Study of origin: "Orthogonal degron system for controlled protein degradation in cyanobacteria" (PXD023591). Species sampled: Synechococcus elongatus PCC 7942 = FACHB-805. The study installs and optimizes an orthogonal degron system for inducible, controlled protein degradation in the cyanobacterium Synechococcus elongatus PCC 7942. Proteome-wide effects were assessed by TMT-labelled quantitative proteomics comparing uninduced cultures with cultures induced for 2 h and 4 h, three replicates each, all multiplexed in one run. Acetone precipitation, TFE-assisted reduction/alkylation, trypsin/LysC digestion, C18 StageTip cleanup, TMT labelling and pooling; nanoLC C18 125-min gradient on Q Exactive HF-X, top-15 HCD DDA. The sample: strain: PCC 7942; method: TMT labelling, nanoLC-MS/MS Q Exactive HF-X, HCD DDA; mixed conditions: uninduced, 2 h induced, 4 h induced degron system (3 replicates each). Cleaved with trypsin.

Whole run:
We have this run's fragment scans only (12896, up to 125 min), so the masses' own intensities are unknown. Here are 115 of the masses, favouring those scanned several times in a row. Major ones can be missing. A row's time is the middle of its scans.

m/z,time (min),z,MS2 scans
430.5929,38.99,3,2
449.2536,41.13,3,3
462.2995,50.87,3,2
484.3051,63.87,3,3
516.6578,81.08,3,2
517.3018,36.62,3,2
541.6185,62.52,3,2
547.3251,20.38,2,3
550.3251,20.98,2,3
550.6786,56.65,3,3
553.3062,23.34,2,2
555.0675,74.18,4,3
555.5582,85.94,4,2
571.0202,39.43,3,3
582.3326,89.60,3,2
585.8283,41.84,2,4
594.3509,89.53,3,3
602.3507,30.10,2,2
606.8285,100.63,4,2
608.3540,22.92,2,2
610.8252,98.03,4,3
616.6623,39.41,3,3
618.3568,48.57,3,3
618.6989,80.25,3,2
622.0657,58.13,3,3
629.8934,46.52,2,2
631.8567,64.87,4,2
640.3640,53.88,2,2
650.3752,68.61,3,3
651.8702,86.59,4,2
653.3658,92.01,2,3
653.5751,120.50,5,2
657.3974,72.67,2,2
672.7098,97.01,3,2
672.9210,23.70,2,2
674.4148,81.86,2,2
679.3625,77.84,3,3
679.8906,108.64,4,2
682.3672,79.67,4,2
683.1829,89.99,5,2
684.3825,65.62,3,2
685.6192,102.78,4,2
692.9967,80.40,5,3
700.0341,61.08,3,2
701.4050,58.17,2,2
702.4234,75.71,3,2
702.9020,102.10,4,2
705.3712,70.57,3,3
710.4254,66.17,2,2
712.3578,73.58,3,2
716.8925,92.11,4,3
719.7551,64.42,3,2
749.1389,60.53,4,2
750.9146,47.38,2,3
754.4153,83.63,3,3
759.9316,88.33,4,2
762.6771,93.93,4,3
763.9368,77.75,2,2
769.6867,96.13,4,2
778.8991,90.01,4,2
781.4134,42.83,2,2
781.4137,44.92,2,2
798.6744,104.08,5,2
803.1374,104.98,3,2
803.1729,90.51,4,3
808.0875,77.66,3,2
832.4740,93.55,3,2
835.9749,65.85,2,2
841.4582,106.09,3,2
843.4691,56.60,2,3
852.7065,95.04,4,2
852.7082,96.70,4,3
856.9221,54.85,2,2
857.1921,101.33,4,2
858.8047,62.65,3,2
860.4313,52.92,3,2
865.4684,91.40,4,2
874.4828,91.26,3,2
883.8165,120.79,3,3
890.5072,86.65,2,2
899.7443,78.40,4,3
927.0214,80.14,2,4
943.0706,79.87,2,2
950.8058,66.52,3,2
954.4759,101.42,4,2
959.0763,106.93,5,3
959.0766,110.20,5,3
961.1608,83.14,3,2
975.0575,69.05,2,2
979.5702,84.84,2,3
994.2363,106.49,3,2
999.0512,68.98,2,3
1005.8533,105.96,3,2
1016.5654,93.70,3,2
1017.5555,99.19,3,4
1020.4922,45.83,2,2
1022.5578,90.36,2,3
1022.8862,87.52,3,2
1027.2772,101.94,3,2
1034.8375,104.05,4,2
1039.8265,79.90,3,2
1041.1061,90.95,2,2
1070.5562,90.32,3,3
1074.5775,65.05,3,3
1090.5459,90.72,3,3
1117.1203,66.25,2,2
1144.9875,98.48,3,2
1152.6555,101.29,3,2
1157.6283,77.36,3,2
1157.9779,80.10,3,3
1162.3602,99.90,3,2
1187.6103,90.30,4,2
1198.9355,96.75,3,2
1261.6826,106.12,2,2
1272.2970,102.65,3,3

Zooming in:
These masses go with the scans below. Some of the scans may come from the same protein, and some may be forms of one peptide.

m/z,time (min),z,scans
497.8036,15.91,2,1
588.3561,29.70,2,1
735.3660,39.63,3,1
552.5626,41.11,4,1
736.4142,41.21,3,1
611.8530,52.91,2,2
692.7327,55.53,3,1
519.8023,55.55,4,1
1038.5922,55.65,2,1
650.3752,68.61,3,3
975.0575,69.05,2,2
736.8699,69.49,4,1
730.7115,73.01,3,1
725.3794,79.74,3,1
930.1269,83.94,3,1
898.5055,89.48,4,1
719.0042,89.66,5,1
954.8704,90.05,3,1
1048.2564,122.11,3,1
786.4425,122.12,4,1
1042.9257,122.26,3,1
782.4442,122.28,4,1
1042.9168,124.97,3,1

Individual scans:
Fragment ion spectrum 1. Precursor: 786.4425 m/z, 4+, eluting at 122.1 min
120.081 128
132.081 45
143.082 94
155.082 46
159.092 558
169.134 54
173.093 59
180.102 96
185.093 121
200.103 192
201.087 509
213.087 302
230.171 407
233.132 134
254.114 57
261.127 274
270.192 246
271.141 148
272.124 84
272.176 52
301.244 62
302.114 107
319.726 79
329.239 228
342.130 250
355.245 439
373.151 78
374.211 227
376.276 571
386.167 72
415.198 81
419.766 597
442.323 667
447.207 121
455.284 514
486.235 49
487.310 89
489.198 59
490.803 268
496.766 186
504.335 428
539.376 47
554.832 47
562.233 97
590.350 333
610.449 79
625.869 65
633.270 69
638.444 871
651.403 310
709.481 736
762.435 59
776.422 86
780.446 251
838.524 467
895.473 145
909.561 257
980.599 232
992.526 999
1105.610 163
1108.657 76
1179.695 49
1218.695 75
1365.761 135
Leading candidate: [+229.1629]-VLPVAEAAQAADWIM[+15.9949]ILLPDEFQK[+229.1629]
Confidence: 0.99
Protein: Ketol-acid reductoisomerase (NADP(+)) (ilvC, Q31MY7)
Fragment matches: 120.081 (imm(F)); 143.082 (internal AA); 159.092 (imm(W)); 173.093 (internal AE-CO); 185.093 (internal PD-CO); 200.103 (internal AQ); 201.087 (internal AE); 213.087 (internal PD); 230.171 (intact tag); 233.132 (internal IM[+15.9949]-CO); 254.114 (internal AEA-H2O); 261.127 (internal IM[+15.9949]); 271.141 (internal AAQ); 272.124 (internal AEA); 301.244 (a1); 302.114 (internal DW); 329.239 (b1); 342.130 (internal PDE); 373.151 (internal ADW); 374.211 (internal IM[+15.9949]I); 376.276 (y1); 386.167 (internal QAAD); 415.198 (internal DWI); 442.323 (b2); 447.207 (internal WIM[+15.9949]); 486.235 (internal ADWI); 487.310 (y2-NH3); 489.198 (internal PDEF); 496.766 (y6++); 504.335 (y2); 539.376 (b3); 562.233 (internal DWIM[+15.9949]); 610.449 (a4); 638.444 (b4); 651.403 (y3); 709.481 (b5); 762.435 (y4-H2O); 780.446 (y4); 838.524 (b6); 895.473 (y5); 909.561 (b7); 980.599 (b8); 992.526 (y6); 1105.610 (y7); 1108.657 (b9); 1179.695 (b10); 1218.695 (y8); 1365.761 (b12)

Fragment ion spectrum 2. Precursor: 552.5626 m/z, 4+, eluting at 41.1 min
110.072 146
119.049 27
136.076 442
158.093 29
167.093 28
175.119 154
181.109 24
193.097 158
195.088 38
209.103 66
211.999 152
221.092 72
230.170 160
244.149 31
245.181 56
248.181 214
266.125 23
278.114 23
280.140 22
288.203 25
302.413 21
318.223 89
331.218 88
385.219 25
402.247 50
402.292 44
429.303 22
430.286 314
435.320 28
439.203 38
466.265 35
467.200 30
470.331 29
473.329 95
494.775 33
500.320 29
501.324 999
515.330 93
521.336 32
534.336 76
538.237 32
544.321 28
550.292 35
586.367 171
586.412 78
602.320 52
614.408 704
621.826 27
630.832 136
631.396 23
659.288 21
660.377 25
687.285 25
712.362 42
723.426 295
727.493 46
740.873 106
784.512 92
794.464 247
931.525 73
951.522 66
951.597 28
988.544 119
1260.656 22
Leading candidate: [+229.1629]-TVAIIGYGSQGHAHALNLR
Confidence: 0.99
Protein: Ketol-acid reductoisomerase (NADP(+)) (ilvC, Q31MY7)
Fragment matches: 110.072 (imm(H)); 136.076 (imm(Y)); 158.093 (y1-NH3); 167.093 (internal GH-CO); 175.119 (y1); 181.109 (internal HA-CO); 193.097 (internal GY-CO); 195.088 (internal GH); 209.103 (internal HA); 221.092 (internal GY); 230.170 (intact tag); 266.125 (internal GHA); 278.114 (internal GYG); 280.140 (internal AHA); 288.203 (y2); 331.218 (b1); 385.219 (y3-NH3); 402.247 (y3); 402.292 (a2); 430.286 (b2); 466.265 (y8++); 473.329 (a3); 494.775 (y9++); 501.324 (b3); 515.330 (y4); 550.292 (y10-NH3++); 586.367 (y5); 586.412 (a4); 602.320 (y11++); 614.408 (b4); 621.826 (y12-H2O++); 630.832 (y12++); 712.362 (y13++); 723.426 (y6); 727.493 (b5); 740.873 (y14++); 784.512 (b6); 794.464 (y7); 931.525 (y8); 988.544 (y9); 1260.656 (y12)

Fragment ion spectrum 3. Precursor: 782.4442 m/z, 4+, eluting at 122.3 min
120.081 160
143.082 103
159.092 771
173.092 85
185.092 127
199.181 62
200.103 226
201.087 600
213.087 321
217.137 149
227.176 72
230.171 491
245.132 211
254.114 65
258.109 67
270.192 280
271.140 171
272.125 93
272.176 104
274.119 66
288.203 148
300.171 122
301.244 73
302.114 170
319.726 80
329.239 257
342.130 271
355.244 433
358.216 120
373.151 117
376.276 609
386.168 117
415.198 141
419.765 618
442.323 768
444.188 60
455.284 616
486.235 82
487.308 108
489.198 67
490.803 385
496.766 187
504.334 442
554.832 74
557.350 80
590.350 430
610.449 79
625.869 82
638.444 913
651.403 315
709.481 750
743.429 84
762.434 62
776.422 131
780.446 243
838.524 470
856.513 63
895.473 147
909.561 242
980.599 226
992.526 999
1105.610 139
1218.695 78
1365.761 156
Compared with scan 1, the neutral mass is about 15.99 Da lighter. The peaks in common include scan 1's y2, y3, y4, y5, y6, y6++, y7 and y8.
Leading candidate: [+229.1629]-VLPVAEAAQAADWIMILLPDEFQK[+229.1629]
Confidence: 0.99
Protein: Ketol-acid reductoisomerase (NADP(+)) (ilvC, Q31MY7)
Fragment matches: 120.081 (imm(F)); 143.082 (internal AA); 159.092 (imm(W)); 173.092 (internal AE-CO); 185.092 (internal PD-CO); 199.181 (internal IL-CO); 200.103 (internal AQ); 201.087 (internal AE); 213.087 (internal PD); 217.137 (internal IM-CO); 227.176 (internal IL); 230.171 (intact tag); 245.132 (internal IM); 254.114 (internal AEA-H2O); 258.109 (internal AAD); 271.140 (internal AAQ); 272.125 (internal AEA); 272.176 (internal WI-CO); 274.119 (internal DW-CO); 300.171 (internal WI); 301.244 (a1); 302.114 (internal DW); 329.239 (b1); 342.130 (internal PDE); 358.216 (internal IMI); 373.151 (internal ADW); 376.276 (y1); 386.168 (internal QAAD); 415.198 (internal DWI); 442.323 (b2); 444.188 (internal AADW); 486.235 (internal ADWI); 487.308 (y2-NH3); 489.198 (internal PDEF); 496.766 (y6++); 504.334 (y2); 610.449 (a4); 638.444 (b4); 651.403 (y3); 709.481 (b5); 762.434 (y4-H2O); 780.446 (y4); 838.524 (b6); 895.473 (y5); 909.561 (b7); 980.599 (b8); 992.526 (y6); 1105.610 (y7); 1218.695 (y8); 1365.761 (b12)

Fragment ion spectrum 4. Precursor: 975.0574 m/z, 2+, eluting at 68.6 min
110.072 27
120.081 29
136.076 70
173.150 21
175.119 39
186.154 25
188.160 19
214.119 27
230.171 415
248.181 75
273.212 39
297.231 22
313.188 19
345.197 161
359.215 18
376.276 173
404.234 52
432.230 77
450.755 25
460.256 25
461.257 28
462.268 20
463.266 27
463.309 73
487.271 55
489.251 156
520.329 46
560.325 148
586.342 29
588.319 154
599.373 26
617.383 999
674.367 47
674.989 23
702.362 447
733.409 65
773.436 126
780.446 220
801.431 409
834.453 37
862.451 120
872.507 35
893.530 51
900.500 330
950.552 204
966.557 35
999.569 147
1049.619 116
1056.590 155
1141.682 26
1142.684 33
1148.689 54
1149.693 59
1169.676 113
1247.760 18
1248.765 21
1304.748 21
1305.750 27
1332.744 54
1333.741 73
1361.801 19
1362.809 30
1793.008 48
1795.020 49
Leading candidate: [+229.1629]-DSGVNVVVGLYPGSK[+229.1629]
Confidence: 0.99
Protein: Ketol-acid reductoisomerase (NADP(+)) (ilvC, Q31MY7)
Fragment matches: 136.076 (imm(Y)); 214.119 (internal VN); 230.171 (intact tag); 313.188 (internal VNV); 345.197 (b1); 376.276 (y1); 404.234 (a2); 432.230 (b2); 461.257 (a3); 463.309 (y2); 489.251 (b3); 520.329 (y3); 560.325 (a4); 588.319 (b4); 599.373 (y4-H2O); 617.383 (y4); 674.367 (a5); 702.362 (b5); 773.436 (a6); 780.446 (y5); 801.431 (b6); 872.507 (a7); 893.530 (y6); 900.500 (b7); 950.552 (y7); 999.569 (b8); 1049.619 (y8); 1056.590 (b9); 1141.682 (a10); 1142.684 (a10 M+1); 1148.689 (y9); 1149.693 (y9 M+1); 1169.676 (b10); 1247.760 (y10); 1248.765 (y10 M+1); 1304.748 (a11); 1305.750 (a11 M+1); 1332.744 (b11); 1333.741 (b11 M+1); 1361.801 (y11); 1362.809 (y11 M+1)

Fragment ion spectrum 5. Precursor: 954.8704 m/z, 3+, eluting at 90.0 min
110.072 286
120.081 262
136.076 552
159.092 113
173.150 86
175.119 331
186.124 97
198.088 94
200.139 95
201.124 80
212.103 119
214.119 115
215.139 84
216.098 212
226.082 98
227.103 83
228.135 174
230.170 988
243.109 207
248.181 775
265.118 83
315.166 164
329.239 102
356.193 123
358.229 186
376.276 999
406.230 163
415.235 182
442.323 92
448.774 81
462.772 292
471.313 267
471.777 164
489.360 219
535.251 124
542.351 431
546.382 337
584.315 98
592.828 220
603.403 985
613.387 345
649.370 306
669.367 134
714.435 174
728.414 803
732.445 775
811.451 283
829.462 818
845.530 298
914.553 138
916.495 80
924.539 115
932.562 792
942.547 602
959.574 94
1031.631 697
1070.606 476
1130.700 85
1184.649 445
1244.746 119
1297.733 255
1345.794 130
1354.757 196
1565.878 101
Leading candidate: [+229.1629]-GALAADTLQNLGYTNVVSIEGGLK[+229.1629]
Confidence: 0.99
Protein: ANL35 (Synpcc7942_B2654, Q8KUU6)
Fragment matches: 136.076 (imm(Y)); 186.124 (internal NV-CO); 198.088 (internal TN-H2O); 200.139 (internal NL-CO); 201.124 (internal SI); 214.119 (internal NV); 215.139 (internal TL); 216.098 (internal TN); 228.135 (internal NL); 230.170 (intact tag); 243.109 (internal QN); 265.118 (internal YT); 315.166 (internal TNV); 356.193 (internal LQN); 358.229 (b2); 376.276 (y1); 471.313 (b3); 489.360 (y2); 542.351 (b4); 546.382 (y3); 603.403 (y4); 613.387 (b5); 714.435 (y5-H2O); 728.414 (b6); 732.445 (y5); 811.451 (b7-H2O); 829.462 (b7); 845.530 (y6); 914.553 (y7-H2O); 924.539 (b8-H2O); 932.562 (y7); 942.547 (b8); 1031.631 (y8); 1070.606 (b9); 1130.700 (y9); 1184.649 (b10); 1244.746 (y10); 1297.733 (b11); 1345.794 (y11); 1354.757 (b12); 1565.878 (y13)

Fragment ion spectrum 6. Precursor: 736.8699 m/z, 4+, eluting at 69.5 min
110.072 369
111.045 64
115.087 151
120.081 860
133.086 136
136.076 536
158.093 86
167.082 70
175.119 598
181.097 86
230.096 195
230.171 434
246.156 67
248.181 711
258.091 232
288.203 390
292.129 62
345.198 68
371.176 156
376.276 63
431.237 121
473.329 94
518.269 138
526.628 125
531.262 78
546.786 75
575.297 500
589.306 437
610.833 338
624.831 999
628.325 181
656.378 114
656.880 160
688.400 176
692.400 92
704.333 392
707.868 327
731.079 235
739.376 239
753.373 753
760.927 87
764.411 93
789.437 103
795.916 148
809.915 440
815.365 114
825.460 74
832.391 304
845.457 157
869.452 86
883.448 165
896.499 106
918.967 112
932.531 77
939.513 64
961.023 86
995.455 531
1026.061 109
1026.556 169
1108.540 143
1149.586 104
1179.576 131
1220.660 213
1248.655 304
Leading candidate: [+229.1629]-RTYEQGQGVPC[+57.0215]LFAIYQDASGQAR
Confidence: 0.99
Protein: Ketol-acid reductoisomerase (NADP(+)) (ilvC, Q31MY7)
Fragment matches: 120.081 (imm(F)); 136.076 (imm(Y)); 158.093 (y1-NH3); 175.119 (y1); 230.096 (internal PC[+57.0215]-CO); 230.171 (intact tag); 246.156 (y2); 258.091 (internal PC[+57.0215]); 292.129 (internal YQ); 371.176 (internal PC[+57.0215]L); 431.237 (y4); 518.269 (y5); 546.786 (b7++); 575.297 (b8++); 589.306 (y6); 624.831 (b9++); 704.333 (y7); 753.373 (b11++); 809.915 (b12++); 815.365 (y8-NH3); 832.391 (y8); 883.448 (b13++); 918.967 (b14++); 995.455 (y9); 1108.540 (y10); 1149.586 (b8); 1179.576 (y11); 1220.660 (a9); 1248.655 (b9)
Apparently also in the isolation window: [+229.1629]-DADRVIGLLEAHGITEIR/3 at m/z 736.42, with 288.203 (y2); 531.262 (b3); 688.400 (y6); 825.460 (y7); 896.499 (y8)

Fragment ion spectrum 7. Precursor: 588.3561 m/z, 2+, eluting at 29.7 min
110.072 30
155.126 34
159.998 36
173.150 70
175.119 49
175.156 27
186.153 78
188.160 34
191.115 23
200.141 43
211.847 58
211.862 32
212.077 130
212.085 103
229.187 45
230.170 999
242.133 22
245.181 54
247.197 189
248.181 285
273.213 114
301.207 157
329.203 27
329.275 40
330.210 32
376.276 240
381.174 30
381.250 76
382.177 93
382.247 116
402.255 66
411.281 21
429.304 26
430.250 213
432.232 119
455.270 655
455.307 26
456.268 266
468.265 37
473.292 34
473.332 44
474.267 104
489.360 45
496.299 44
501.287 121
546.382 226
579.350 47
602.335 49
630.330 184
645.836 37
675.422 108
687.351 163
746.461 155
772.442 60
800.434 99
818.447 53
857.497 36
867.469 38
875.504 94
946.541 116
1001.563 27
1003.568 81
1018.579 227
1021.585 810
Leading candidate: [+229.1629]-AEAEGLK[+229.1629]
Confidence: 0.99
Protein: Ketol-acid reductoisomerase (NADP(+)) (ilvC, Q31MY7)
Fragment matches: 230.170 (intact tag); 273.213 (a1); 301.207 (b1); 376.276 (y1); 402.255 (a2); 430.250 (b2); 473.292 (a3); 489.360 (y2); 501.287 (b3); 546.382 (y3); 579.350 (p-H2O++); 602.335 (a4); 630.330 (b4); 675.422 (y4); 687.351 (b5); 746.461 (y5); 772.442 (a6); 800.434 (b6); 857.497 (y6-H2O); 875.504 (y6)

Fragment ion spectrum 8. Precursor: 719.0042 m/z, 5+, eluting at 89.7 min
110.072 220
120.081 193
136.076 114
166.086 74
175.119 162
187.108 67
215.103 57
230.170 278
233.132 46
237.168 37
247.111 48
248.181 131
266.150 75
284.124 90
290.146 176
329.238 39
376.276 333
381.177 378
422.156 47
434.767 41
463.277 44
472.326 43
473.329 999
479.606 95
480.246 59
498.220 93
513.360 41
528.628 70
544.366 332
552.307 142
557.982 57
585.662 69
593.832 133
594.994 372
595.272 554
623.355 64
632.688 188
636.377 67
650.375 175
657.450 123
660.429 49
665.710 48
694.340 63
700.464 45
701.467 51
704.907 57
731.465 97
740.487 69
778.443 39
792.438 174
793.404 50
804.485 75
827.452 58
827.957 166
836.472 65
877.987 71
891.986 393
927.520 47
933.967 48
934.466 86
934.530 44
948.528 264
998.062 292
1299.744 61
Leading candidate: [+229.1629]-VLAFAHGFNIHFAQIVPPADVDVVM[+15.9949]IAPK[+229.1629]
Confidence: 0.99
Protein: Ketol-acid reductoisomerase (NADP(+)) (ilvC, Q31MY7)
Fragment matches: 110.072 (imm(H)); 120.081 (imm(F)); 187.108 (internal DV-CO); 215.103 (internal DV); 230.170 (intact tag); 237.168 (y2++); 247.111 (internal VM[+15.9949]); 266.150 (internal PPA); 284.124 (internal PAD); 329.238 (b1); 376.276 (y1); 381.177 (internal PPAD); 434.767 (b6++); 463.277 (b7++); 473.329 (y2); 479.606 (b11+++); 480.246 (internal PPADV); 498.220 (internal PADVD); 513.360 (b3); 528.628 (b12+++); 544.366 (y3); 552.307 (b13+++); 593.832 (b9++); 594.994 (b14+++); 595.272 (internal PPADVD); 632.688 (b15+++); 650.375 (b10++); 657.450 (y4); 660.429 (b4); 665.710 (b16+++); 731.465 (b5); 740.487 (y5-CH4SO); 792.438 (b12++); 804.485 (y5); 827.957 (b13++); 891.986 (b14++); 948.528 (b15++); 998.062 (b16++); 1299.744 (b10)

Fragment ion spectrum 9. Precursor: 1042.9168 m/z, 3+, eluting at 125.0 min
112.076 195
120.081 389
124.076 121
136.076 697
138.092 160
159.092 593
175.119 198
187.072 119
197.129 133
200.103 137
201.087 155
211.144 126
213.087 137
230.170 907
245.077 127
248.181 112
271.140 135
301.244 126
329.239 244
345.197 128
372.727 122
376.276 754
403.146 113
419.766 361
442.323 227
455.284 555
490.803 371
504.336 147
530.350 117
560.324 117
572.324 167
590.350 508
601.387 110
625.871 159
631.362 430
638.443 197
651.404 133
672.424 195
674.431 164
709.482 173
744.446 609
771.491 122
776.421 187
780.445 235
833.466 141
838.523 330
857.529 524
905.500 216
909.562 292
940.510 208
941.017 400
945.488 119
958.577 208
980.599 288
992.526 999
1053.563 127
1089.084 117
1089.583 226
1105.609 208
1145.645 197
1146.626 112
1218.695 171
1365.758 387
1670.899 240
Same neutral mass as scan 3, in a different charge state, but 3 min later. The peaks in common include that scan's b12, y1, y2, y3, y4, y6, y7 and y8.
Leading candidate: [+229.1629]-VLPVAEAAQAADWIMILLPDEFQK[+229.1629]
Confidence: 0.99
Protein: Ketol-acid reductoisomerase (NADP(+)) (ilvC, Q31MY7)
Fragment matches: 120.081 (imm(F)); 159.092 (imm(W)); 230.170 (intact tag); 271.140 (internal AAQ); 301.244 (a1); 329.239 (b1); 376.276 (y1); 442.323 (b2); 504.336 (y2); 638.443 (b4); 651.404 (y3); 709.482 (b5); 780.445 (y4); 838.523 (b6); 909.562 (b7); 980.599 (b8); 992.526 (y6); 1105.609 (y7); 1218.695 (y8); 1365.758 (b12)

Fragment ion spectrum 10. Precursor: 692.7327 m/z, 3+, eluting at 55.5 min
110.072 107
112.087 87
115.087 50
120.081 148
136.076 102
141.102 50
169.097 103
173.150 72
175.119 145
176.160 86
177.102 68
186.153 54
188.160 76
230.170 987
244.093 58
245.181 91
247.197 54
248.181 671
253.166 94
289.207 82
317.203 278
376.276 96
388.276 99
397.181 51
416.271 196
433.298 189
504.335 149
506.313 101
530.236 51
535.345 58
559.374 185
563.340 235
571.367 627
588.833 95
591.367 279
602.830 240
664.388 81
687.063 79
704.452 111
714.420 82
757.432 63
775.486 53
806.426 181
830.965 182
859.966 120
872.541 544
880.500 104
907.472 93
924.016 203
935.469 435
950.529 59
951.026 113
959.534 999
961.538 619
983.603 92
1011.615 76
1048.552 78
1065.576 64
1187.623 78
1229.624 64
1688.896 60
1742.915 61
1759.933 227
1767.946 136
Leading candidate: [+229.1629]-SVFENEIRPALSAGK[+229.1629]
Confidence: 0.99
Protein: Ketol-acid reductoisomerase (NADP(+)) (ilvC, Q31MY7)
Fragment matches: 112.087 (imm(R-NH3)); 120.081 (imm(F)); 141.102 (internal PA-CO); 169.097 (internal PA); 230.170 (intact tag); 244.093 (internal EN); 289.207 (a1); 317.203 (b1); 376.276 (y1); 388.276 (a2); 416.271 (b2); 433.298 (y2); 504.335 (y3); 506.313 (y8-NH3++); 535.345 (a3); 563.340 (b3); 571.367 (y9++); 591.367 (y4); 602.830 (b8++); 687.063 (p-NH3+++); 704.452 (y5); 757.432 (y12++); 775.486 (y6); 806.426 (b5); 830.965 (y13++); 872.541 (y7); 880.500 (y14++); 907.472 (a6); 935.469 (b6); 1011.615 (y8-NH3); 1048.552 (b7); 1187.623 (b8-NH3)

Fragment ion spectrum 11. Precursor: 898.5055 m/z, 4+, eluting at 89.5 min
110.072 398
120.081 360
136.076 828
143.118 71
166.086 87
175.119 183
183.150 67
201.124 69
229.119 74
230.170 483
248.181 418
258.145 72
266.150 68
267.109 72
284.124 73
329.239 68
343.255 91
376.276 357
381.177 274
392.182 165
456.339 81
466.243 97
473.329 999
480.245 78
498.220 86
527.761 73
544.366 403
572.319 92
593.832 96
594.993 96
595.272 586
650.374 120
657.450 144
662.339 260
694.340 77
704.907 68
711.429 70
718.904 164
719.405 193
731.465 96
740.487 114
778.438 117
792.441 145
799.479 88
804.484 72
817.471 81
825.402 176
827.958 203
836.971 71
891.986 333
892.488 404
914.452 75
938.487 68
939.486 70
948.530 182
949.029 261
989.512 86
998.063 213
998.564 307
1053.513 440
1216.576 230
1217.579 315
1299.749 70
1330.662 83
Same neutral mass as scan 8, in a different charge state and at about the same time. The peaks in common include scan 8's b14+++, b15++, b16++, y1, y2, y3, y4 and y5.
Leading candidate: [+229.1629]-VLAFAHGFNIHFAQIVPPADVDVVM[+15.9949]IAPK[+229.1629]
Confidence: 0.99
Protein: Ketol-acid reductoisomerase (NADP(+)) (ilvC, Q31MY7)
Fragment matches: 110.072 (imm(H)); 120.081 (imm(F)); 230.170 (intact tag); 266.150 (internal PPA); 284.124 (internal PAD); 329.239 (b1); 376.276 (y1); 381.177 (internal PPAD); 473.329 (y2); 480.245 (internal PPADV); 498.220 (internal PADVD); 544.366 (y3); 593.832 (b9++); 594.993 (b14+++); 595.272 (internal PPADVD); 650.374 (b10++); 657.450 (y4); 718.904 (b11++); 719.405 (b11++ M+1); 731.465 (b5); 740.487 (y5-CH4SO); 792.441 (b12++); 804.484 (y5); 827.958 (b13++); 891.986 (b14++); 892.488 (b14++ M+1); 948.530 (b15++); 949.029 (b15++ M+1); 998.063 (b16++); 998.564 (b16++ M+1); 1299.749 (b10)

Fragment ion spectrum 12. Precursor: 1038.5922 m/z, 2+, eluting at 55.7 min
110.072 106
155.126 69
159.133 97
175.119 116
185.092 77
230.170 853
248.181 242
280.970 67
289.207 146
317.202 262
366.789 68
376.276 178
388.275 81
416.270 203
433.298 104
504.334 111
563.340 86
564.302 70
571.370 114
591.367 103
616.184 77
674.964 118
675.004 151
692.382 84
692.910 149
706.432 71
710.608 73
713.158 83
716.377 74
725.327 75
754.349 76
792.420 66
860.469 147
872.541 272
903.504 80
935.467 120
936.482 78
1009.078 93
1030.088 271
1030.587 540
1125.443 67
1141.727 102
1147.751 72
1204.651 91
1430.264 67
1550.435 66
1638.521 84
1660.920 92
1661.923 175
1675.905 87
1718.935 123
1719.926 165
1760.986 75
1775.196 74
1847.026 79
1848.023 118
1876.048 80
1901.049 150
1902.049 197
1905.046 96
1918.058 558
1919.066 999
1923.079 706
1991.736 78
The same neutral mass as scan 10, at another charge and at about the same time. The peaks in common include scan 10's b3, b6, y1, y2, y3, y4, y7 and y9++.
Leading candidate: [+229.1629]-SVFENEIRPALSAGK[+229.1629]
Confidence: 0.99
Protein: Ketol-acid reductoisomerase (NADP(+)) (ilvC, Q31MY7)
Fragment matches: 230.170 (intact tag); 289.207 (a1); 317.202 (b1); 376.276 (y1); 388.275 (a2); 416.270 (b2); 433.298 (y2); 504.334 (y3); 563.340 (b3); 571.370 (y9++); 591.367 (y4); 692.382 (b4); 692.910 (y11++); 872.541 (y7); 935.467 (b6); 1030.088 (p-NH3++); 1030.587 (p-NH3++ M+1); 1141.727 (y9); 1204.651 (b8); 1660.920 (y13); 1661.923 (y13 M+1)

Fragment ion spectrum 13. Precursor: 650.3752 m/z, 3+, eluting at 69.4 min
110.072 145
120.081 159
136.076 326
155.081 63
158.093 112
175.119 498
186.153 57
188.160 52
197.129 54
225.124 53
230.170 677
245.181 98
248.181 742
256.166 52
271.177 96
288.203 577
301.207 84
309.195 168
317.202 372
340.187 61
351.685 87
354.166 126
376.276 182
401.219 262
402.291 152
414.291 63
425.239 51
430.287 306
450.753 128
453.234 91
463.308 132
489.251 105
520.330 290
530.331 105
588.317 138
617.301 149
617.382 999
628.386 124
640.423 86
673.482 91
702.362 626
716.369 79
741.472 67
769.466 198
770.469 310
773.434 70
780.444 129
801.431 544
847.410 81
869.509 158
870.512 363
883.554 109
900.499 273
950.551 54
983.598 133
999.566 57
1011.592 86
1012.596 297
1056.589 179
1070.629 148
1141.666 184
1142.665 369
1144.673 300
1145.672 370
The same neutral mass as scan 4, at another charge. Shared peaks include that scan's b8, b9, y1, y2, y3, y4, y5 and y7.
Leading candidate: [+229.1629]-DSGVNVVVGLYPGSK[+229.1629]
Confidence: 0.99
Protein: Ketol-acid reductoisomerase (NADP(+)) (ilvC, Q31MY7)
Fragment matches: 136.076 (imm(Y)); 230.170 (intact tag); 256.166 (internal VVG); 309.195 (y4++); 317.202 (a1); 376.276 (y1); 463.308 (y2); 489.251 (b3); 520.330 (y3); 588.317 (b4); 617.382 (y4); 702.362 (b5); 773.434 (a6); 780.444 (y5); 801.431 (b6); 900.499 (b7); 950.551 (y7); 999.566 (b8); 1056.589 (b9)

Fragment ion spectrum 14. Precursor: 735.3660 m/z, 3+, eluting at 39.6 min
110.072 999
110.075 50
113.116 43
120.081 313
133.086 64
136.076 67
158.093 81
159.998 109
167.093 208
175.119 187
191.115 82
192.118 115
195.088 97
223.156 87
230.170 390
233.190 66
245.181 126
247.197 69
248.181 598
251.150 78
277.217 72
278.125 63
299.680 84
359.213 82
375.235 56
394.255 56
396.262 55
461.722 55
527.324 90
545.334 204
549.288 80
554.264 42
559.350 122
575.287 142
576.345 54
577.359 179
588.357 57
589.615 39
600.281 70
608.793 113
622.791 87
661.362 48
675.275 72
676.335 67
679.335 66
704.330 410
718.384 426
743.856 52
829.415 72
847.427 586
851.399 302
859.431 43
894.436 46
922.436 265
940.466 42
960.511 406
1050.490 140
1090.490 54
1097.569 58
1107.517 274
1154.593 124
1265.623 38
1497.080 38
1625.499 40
Leading candidate: [+229.1629]-ESEEFAQGHLEGATNLSR
Confidence: 0.99
Protein: ANL35 (Synpcc7942_B2654, Q8KUU6)
Fragment matches: 110.072 (imm(H)); 120.081 (imm(F)); 158.093 (y1-NH3); 167.093 (internal GH-CO); 175.119 (y1); 195.088 (internal GH); 223.156 (internal HL-CO); 230.170 (intact tag); 251.150 (internal HL); 359.213 (b1); 375.235 (y3); 549.288 (y10++); 575.287 (b3); 622.791 (b9++); 661.362 (y6); 676.335 (a4); 679.335 (b10++); 704.330 (b4); 718.384 (y7); 743.856 (b11++); 829.415 (y8-H2O); 847.427 (y8); 851.399 (b5); 894.436 (a6); 922.436 (b6); 960.511 (y9); 1050.490 (b7); 1090.490 (b8-NH3); 1097.569 (y10); 1107.517 (b8); 1154.593 (y11); 1265.623 (y12-NH3)

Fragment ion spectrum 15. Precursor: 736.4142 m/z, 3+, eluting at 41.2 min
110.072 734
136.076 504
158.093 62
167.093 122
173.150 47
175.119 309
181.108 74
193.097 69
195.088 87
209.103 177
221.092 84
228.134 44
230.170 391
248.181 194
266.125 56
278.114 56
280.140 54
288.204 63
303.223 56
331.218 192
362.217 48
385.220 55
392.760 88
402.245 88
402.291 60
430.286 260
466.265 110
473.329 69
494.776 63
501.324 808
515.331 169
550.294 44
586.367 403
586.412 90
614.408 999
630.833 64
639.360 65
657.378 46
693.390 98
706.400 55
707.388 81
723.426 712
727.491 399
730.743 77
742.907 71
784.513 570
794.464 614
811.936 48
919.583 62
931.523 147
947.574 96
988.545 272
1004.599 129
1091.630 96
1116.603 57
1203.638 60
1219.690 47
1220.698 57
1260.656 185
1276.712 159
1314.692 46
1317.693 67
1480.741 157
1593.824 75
Same neutral mass as scan 2, in a different charge state and at about the same time. Recurring here: scan 2's y6, y7, y8, y8++, y9, y9++, y12 and y12++.
Leading candidate: [+229.1629]-TVAIIGYGSQGHAHALNLR
Confidence: 0.99
Protein: Ketol-acid reductoisomerase (NADP(+)) (ilvC, Q31MY7)
Fragment matches: 110.072 (imm(H)); 136.076 (imm(Y)); 158.093 (y1-NH3); 167.093 (internal GH-CO); 175.119 (y1); 181.108 (internal HA-CO); 193.097 (internal GY-CO); 195.088 (internal GH); 209.103 (internal HA); 221.092 (internal GY); 228.134 (internal LN); 230.170 (intact tag); 266.125 (internal GHA); 278.114 (internal GYG); 280.140 (internal AHA); 288.204 (y2); 303.223 (a1); 331.218 (b1); 362.217 (y6++); 385.220 (y3-NH3); 402.245 (y3); 402.291 (a2); 430.286 (b2); 466.265 (y8++); 473.329 (a3); 494.776 (y9++); 501.324 (b3); 515.331 (y4); 550.294 (y10-NH3++); 586.367 (y5); 586.412 (a4); 614.408 (b4); 630.833 (y12++); 706.400 (y6-NH3); 707.388 (b12++); 723.426 (y6); 727.491 (b5); 730.743 (p-NH3+++); 742.907 (b13++); 784.513 (b6); 794.464 (y7); 919.583 (a7); 931.523 (y8); 947.574 (b7); 988.545 (y9); 1004.599 (b8); 1091.630 (b9); 1116.603 (y10); 1203.638 (y11); 1219.690 (b10); 1220.698 (b10 M+1); 1260.656 (y12); 1276.712 (b11); 1480.741 (y14); 1593.824 (y15)

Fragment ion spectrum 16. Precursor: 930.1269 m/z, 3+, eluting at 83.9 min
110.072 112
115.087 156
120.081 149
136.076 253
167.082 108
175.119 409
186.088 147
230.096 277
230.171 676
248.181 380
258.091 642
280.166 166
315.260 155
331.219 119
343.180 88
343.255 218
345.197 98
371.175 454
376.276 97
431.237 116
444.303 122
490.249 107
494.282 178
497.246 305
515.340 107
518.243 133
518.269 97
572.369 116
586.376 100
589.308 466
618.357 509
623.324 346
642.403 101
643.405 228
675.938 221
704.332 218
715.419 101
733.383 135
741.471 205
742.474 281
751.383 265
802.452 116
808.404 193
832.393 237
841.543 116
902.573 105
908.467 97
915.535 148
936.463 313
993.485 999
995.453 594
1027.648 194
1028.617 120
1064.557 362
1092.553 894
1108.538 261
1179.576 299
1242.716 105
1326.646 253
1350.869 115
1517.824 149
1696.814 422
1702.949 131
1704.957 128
Relative to scan 6, this peptide measures about 156.09 Da lighter. Shared peaks include scan 6's y4, y5, y6, y7, y8, y9, y10 and y11. Shifted by that mass: scan 6's b8 to 993.485 (b7 here), b9 to 1092.553 (b8 here).
Leading candidate: [+229.1629]-TYEQGQGVPC[+57.0215]LFAIYQDASGQAR
Confidence: 0.99
Protein: Ketol-acid reductoisomerase (NADP(+)) (ilvC, Q31MY7)
Fragment matches: 120.081 (imm(F)); 136.076 (imm(Y)); 175.119 (y1); 186.088 (internal QG); 230.096 (internal PC[+57.0215]-CO); 230.171 (intact tag); 258.091 (internal PC[+57.0215]); 331.219 (b1); 371.175 (internal PC[+57.0215]L); 431.237 (y4); 494.282 (b2); 518.243 (internal PC[+57.0215]LF); 518.269 (y5); 589.308 (y6); 623.324 (b3); 704.332 (y7); 751.383 (b4); 808.404 (b5); 832.393 (y8); 908.467 (a6); 936.463 (b6); 993.485 (b7); 995.453 (y9); 1064.557 (a8); 1092.553 (b8); 1108.538 (y10); 1179.576 (y11); 1326.646 (y12); 1696.814 (y15)

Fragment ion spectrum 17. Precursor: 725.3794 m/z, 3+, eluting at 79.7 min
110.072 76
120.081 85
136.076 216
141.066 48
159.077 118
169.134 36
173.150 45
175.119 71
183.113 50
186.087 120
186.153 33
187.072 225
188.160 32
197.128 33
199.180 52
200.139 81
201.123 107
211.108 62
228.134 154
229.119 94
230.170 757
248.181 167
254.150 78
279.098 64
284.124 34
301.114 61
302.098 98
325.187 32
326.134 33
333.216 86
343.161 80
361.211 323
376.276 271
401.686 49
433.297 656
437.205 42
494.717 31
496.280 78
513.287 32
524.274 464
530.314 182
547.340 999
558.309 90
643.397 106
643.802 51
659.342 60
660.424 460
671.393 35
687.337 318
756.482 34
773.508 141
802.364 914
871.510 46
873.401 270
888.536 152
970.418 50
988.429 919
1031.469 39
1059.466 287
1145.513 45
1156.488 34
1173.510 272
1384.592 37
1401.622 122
Leading candidate: [+229.1629]-MYYDADANLDLLNGK[+229.1629]
Confidence: 0.99
Protein: Ketol-acid reductoisomerase (NADP(+)) (ilvC, Q31MY7)
Fragment matches: 136.076 (imm(Y)); 159.077 (internal DA-CO); 186.087 (internal AN); 187.072 (internal DA); 200.139 (internal NL-CO); 201.123 (internal LD-CO); 228.134 (internal NL); 229.119 (internal LD); 230.170 (intact tag); 279.098 (internal YD); 301.114 (internal DAN); 302.098 (internal DAD); 333.216 (a1); 343.161 (internal NLD); 361.211 (b1); 376.276 (y1); 433.297 (y2); 496.280 (a2); 524.274 (b2); 530.314 (y3-NH3); 547.340 (y3); 643.397 (y4-NH3); 659.342 (a3); 660.424 (y4); 687.337 (b3); 756.482 (y5-NH3); 773.508 (y5); 802.364 (b4); 871.510 (y6-NH3); 873.401 (b5); 888.536 (y6); 970.418 (b6-H2O); 988.429 (b6); 1031.469 (a7); 1059.466 (b7); 1145.513 (a8); 1156.488 (b8-NH3); 1173.510 (b8); 1384.592 (b10-NH3); 1401.622 (b10)

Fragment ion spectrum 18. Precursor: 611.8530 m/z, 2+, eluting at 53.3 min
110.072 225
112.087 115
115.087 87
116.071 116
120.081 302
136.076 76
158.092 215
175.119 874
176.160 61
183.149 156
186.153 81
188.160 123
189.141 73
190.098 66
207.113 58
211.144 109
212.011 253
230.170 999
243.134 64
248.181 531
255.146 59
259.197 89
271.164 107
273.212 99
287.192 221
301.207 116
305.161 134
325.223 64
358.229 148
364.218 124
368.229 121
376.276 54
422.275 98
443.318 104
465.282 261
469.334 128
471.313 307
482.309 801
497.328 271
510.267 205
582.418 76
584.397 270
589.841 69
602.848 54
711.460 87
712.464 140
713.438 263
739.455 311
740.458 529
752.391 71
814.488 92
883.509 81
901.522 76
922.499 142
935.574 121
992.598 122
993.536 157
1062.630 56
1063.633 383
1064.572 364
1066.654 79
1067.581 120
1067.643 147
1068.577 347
Leading candidate: [+229.1629]-AGILETSFR
Confidence: 0.99
Protein: Ketol-acid reductoisomerase (NADP(+)) (ilvC, Q31MY7)
Fragment matches: 112.087 (imm(R-NH3)); 120.081 (imm(F)); 158.092 (y1-NH3); 175.119 (y1); 230.170 (intact tag); 273.212 (a1); 301.207 (b1); 305.161 (y2-NH3); 358.229 (b2); 443.318 (a3); 471.313 (b3); 510.267 (y4); 584.397 (b4); 602.848 (p-H2O++); 713.438 (b5); 752.391 (y6); 814.488 (b6); 883.509 (b7-H2O); 901.522 (b7); 922.499 (y8)

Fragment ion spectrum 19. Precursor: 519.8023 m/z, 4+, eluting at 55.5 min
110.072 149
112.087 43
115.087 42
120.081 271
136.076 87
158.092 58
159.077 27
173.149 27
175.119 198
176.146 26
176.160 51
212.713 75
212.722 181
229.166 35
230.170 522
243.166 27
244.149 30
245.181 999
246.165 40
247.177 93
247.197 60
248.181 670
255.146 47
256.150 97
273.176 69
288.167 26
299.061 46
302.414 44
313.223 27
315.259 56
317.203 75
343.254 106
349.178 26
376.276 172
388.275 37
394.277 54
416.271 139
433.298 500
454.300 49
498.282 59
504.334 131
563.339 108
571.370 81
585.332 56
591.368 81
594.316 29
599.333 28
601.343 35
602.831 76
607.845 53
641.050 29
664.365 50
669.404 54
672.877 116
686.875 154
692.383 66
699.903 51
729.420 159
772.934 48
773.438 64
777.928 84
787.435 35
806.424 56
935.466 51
Same neutral mass as scan 10, in a different charge state and at about the same time. Shared peaks include that scan's b5, b6, b8++, y1, y2, y3, y4 and y9++.
Leading candidate: [+229.1629]-SVFENEIRPALSAGK[+229.1629]
Confidence: 0.99
Protein: Ketol-acid reductoisomerase (NADP(+)) (ilvC, Q31MY7)
Fragment matches: 112.087 (imm(R-NH3)); 120.081 (imm(F)); 230.170 (intact tag); 317.203 (b1); 376.276 (y1); 388.275 (a2); 416.271 (b2); 433.298 (y2); 504.334 (y3); 563.339 (b3); 571.370 (y9++); 591.368 (y4); 594.316 (b8-NH3++); 602.831 (b8++); 686.875 (b10++); 692.383 (b4); 777.928 (b12-H2O++); 806.424 (b5); 935.466 (b6)

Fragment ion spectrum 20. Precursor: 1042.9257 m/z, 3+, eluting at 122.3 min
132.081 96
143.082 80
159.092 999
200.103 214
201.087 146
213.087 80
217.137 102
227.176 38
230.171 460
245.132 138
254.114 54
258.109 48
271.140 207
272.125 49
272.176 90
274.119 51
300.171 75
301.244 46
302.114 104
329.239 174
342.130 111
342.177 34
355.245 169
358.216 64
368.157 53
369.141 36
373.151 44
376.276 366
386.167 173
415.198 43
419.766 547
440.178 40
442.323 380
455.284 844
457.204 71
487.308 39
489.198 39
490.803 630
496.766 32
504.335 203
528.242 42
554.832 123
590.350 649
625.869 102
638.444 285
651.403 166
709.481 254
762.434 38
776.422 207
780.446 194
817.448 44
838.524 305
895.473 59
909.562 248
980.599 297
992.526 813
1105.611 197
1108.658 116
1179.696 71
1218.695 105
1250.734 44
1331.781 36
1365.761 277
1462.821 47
Same neutral mass as scan 3, at another charge and at about the same time. Recurring here: that scan's y2, y3, y4, y5, y6, y6++, y7 and y8.
Leading candidate: [+229.1629]-VLPVAEAAQAADWIMILLPDEFQK[+229.1629]
Confidence: 0.90
Protein: Ketol-acid reductoisomerase (NADP(+)) (ilvC, Q31MY7)
Fragment matches: 143.082 (internal AA); 159.092 (imm(W)); 200.103 (internal AQ); 201.087 (internal AE); 213.087 (internal PD); 217.137 (internal IM-CO); 227.176 (internal IL); 230.171 (intact tag); 245.132 (internal IM); 254.114 (internal AEA-H2O); 258.109 (internal AAD); 271.140 (internal AAQ); 272.125 (internal AEA); 272.176 (internal WI-CO); 274.119 (internal DW-CO); 300.171 (internal WI); 301.244 (a1); 302.114 (internal DW); 329.239 (b1); 342.130 (internal PDE); 342.177 (internal AAQA); 358.216 (internal IMI); 373.151 (internal ADW); 376.276 (y1); 386.167 (internal QAAD); 415.198 (internal DWI); 442.323 (b2); 487.308 (y2-NH3); 489.198 (internal PDEF); 496.766 (y6++); 504.335 (y2); 638.444 (b4); 651.403 (y3); 709.481 (b5); 762.434 (y4-H2O); 780.446 (y4); 838.524 (b6); 895.473 (y5); 909.562 (b7); 980.599 (b8); 992.526 (y6); 1105.611 (y7); 1108.658 (b9); 1179.696 (b10); 1218.695 (y8); 1250.734 (b11); 1331.781 (y9); 1365.761 (b12); 1462.821 (y10)

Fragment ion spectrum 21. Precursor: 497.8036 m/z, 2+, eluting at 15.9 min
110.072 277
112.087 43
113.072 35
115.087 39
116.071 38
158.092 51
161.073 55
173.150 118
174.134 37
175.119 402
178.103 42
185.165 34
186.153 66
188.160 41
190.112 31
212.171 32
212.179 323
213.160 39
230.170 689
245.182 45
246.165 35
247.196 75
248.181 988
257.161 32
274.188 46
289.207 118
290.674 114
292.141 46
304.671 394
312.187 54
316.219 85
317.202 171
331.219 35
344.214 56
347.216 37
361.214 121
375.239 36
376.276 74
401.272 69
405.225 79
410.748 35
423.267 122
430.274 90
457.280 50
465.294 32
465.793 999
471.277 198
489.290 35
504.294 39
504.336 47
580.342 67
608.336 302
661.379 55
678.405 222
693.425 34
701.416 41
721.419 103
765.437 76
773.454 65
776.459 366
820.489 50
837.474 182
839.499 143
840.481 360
Leading candidate: [+229.1629]-SPGHLVR
Confidence: 0.99
Protein: Ketol-acid reductoisomerase (NADP(+)) (ilvC, Q31MY7)
Fragment matches: 110.072 (imm(H)); 112.087 (imm(R-NH3)); 158.092 (y1-NH3); 175.119 (y1); 230.170 (intact tag); 257.161 (y2-NH3); 274.188 (y2); 289.207 (a1); 292.141 (internal PGH); 304.671 (b4++); 317.202 (b1); 361.214 (b5++); 405.225 (internal PGHL); 410.748 (b6++); 471.277 (b3); 489.290 (p-NH3++); 504.294 (internal PGHLV); 580.342 (a4); 608.336 (b4); 661.379 (y6-NH3); 678.405 (y6); 693.425 (a5); 721.419 (b5); 820.489 (b6)

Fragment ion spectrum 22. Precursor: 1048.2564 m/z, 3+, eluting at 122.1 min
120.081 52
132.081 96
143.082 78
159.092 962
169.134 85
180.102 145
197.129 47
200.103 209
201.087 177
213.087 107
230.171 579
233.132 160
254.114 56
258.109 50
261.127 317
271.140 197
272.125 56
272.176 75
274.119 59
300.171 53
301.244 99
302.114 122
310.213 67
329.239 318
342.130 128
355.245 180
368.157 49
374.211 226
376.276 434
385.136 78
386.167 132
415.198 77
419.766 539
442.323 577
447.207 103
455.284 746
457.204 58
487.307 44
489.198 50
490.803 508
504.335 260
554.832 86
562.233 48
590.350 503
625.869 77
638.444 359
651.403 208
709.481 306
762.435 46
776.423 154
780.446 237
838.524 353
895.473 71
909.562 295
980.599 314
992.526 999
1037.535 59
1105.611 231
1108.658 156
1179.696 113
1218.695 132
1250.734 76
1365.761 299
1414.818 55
The same neutral mass as scan 1, in a different charge state and at about the same time. Shared peaks include scan 1's y1, y2, y3, y4, y5, y6, y7 and y8.
Leading candidate: [+229.1629]-VLPVAEAAQAADWIM[+15.9949]ILLPDEFQK[+229.1629]
Confidence: 0.90
Protein: Ketol-acid reductoisomerase (NADP(+)) (ilvC, Q31MY7)
Fragment matches: 120.081 (imm(F)); 143.082 (internal AA); 159.092 (imm(W)); 169.134 (internal PV-CO); 197.129 (internal PV); 200.103 (internal AQ); 201.087 (internal AE); 213.087 (internal PD); 230.171 (intact tag); 233.132 (internal IM[+15.9949]-CO); 254.114 (internal AEA-H2O); 258.109 (internal AAD); 261.127 (internal IM[+15.9949]); 271.140 (internal AAQ); 272.125 (internal AEA); 272.176 (internal WI-CO); 274.119 (internal DW-CO); 300.171 (internal WI); 301.244 (a1); 302.114 (internal DW); 310.213 (internal LPV); 329.239 (b1); 342.130 (internal PDE); 374.211 (internal IM[+15.9949]I); 376.276 (y1); 386.167 (internal QAAD); 415.198 (internal DWI); 442.323 (b2); 447.207 (internal WIM[+15.9949]); 487.307 (y2-NH3); 489.198 (internal PDEF); 504.335 (y2); 562.233 (internal DWIM[+15.9949]); 638.444 (b4); 651.403 (y3); 709.481 (b5); 762.435 (y4-H2O); 780.446 (y4); 838.524 (b6); 895.473 (y5); 909.562 (b7); 980.599 (b8); 992.526 (y6); 1105.611 (y7); 1108.658 (b9); 1179.696 (b10); 1218.695 (y8); 1250.734 (b11); 1365.761 (b12); 1414.818 (y10-CH4SO)

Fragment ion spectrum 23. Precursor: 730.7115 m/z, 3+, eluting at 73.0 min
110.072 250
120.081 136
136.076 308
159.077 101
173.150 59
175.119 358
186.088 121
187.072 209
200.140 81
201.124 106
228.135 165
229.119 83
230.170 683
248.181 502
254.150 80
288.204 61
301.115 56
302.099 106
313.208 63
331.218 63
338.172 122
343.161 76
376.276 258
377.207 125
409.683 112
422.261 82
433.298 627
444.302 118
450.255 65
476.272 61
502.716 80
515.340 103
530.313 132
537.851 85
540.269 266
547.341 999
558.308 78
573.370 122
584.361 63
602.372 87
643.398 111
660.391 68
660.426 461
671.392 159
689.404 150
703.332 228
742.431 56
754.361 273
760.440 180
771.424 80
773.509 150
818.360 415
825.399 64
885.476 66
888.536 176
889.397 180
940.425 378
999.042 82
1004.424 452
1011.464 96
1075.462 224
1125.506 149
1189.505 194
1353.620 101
Against scan 17, the neutral mass is about 16.00 Da heavier. Shared peaks include that scan's y1, y2, y3, y4, y5 and y6. Moved by the same mass: scan 17's b1 to 377.207, b2 to 540.269, b3 to 703.332, b4 to 818.360, b5 to 889.397.
Leading candidate: [+229.1629]-M[+15.9949]YYDADANLDLLNGK[+229.1629]
Confidence: 0.99
Protein: Ketol-acid reductoisomerase (NADP(+)) (ilvC, Q31MY7)
Fragment matches: 136.076 (imm(Y)); 159.077 (internal DA-CO); 186.088 (internal AN); 187.072 (internal DA); 200.140 (internal NL-CO); 201.124 (internal LD-CO); 228.135 (internal NL); 229.119 (internal LD); 230.170 (intact tag); 301.115 (internal DAN); 302.099 (internal DAD); 343.161 (internal NLD); 376.276 (y1); 377.207 (b1); 433.298 (y2); 476.272 (b2-CH4SO); 530.313 (y3-NH3); 540.269 (b2); 547.341 (y3); 643.398 (y4-NH3); 660.426 (y4); 703.332 (b3); 754.361 (b4-CH4SO); 773.509 (y5); 818.360 (b4); 825.399 (b5-CH4SO); 888.536 (y6); 889.397 (b5); 940.425 (b6-CH4SO); 1004.424 (b6); 1011.464 (b7-CH4SO); 1075.462 (b7); 1125.506 (b8-CH4SO); 1189.505 (b8); 1353.620 (b10-CH4SO)
Apparently also in the isolation window: [+229.1629]-TLASSAVGGILDM[+15.9949]IHHVEETAPLRR/4 at m/z 730.40, with 175.119 (y1); 331.218 (y2); 444.302 (b2); 515.340 (b3); 602.372 (b4); 689.404 (b5); 760.440 (b6)

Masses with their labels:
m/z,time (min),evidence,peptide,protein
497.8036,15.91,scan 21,[+229.1629]-SPGHLVR,ilvC
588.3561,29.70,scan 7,[+229.1629]-AEAEGLK[+229.1629],ilvC
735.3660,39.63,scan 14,[+229.1629]-ESEEFAQGHLEGATNLSR,ANL35 (Q8KUU6)
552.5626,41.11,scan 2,[+229.1629]-TVAIIGYGSQGHAHALNLR,ilvC
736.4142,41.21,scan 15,[+229.1629]-TVAIIGYGSQGHAHALNLR,ilvC
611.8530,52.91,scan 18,[+229.1629]-AGILETSFR,ilvC
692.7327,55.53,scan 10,[+229.1629]-SVFENEIRPALSAGK[+229.1629],ilvC
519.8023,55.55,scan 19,[+229.1629]-SVFENEIRPALSAGK[+229.1629],ilvC
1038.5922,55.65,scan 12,[+229.1629]-SVFENEIRPALSAGK[+229.1629],ilvC
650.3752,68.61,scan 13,[+229.1629]-DSGVNVVVGLYPGSK[+229.1629],ilvC
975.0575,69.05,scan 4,[+229.1629]-DSGVNVVVGLYPGSK[+229.1629],ilvC
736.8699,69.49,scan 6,[+229.1629]-RTYEQGQGVPC[+57.0215]LFAIYQDASGQAR,ilvC
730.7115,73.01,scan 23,[+229.1629]-M[+15.9949]YYDADANLDLLNGK[+229.1629],ilvC
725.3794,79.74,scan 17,[+229.1629]-MYYDADANLDLLNGK[+229.1629],ilvC
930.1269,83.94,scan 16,[+229.1629]-TYEQGQGVPC[+57.0215]LFAIYQDASGQAR,ilvC
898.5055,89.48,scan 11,[+229.1629]-VLAFAHGFNIHFAQIVPPADVDVVM[+15.9949]IAPK[+229.1629],ilvC
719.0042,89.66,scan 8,[+229.1629]-VLAFAHGFNIHFAQIVPPADVDVVM[+15.9949]IAPK[+229.1629],ilvC
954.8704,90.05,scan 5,[+229.1629]-GALAADTLQNLGYTNVVSIEGGLK[+229.1629],ANL35 (Q8KUU6)
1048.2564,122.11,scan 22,[+229.1629]-VLPVAEAAQAADWIM[+15.9949]ILLPDEFQK[+229.1629],ilvC
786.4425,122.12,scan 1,[+229.1629]-VLPVAEAAQAADWIM[+15.9949]ILLPDEFQK[+229.1629],ilvC
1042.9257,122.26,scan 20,[+229.1629]-VLPVAEAAQAADWIMILLPDEFQK[+229.1629],ilvC
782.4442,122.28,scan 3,[+229.1629]-VLPVAEAAQAADWIMILLPDEFQK[+229.1629],ilvC
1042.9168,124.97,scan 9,[+229.1629]-VLPVAEAAQAADWIMILLPDEFQK[+229.1629],ilvC

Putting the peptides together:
- Scans 1, 2, 3, 4, 6, 7, 8, 9, 10, 11, 12, 13, 15, 16, 17, 18, 19, 20, 21, 22 and 23: 11 peptides of Ketol-acid reductoisomerase (NADP(+)) (ilvC, Q31MY7). These scans cover residues 4-52, 57-162 and 177-185 of its 330 residues.
- Scans 5 and 14: 2 peptides of ANL35 (Synpcc7942_B2654, Q8KUU6). These scans cover residues 42-59 and 87-110 of its 116 residues.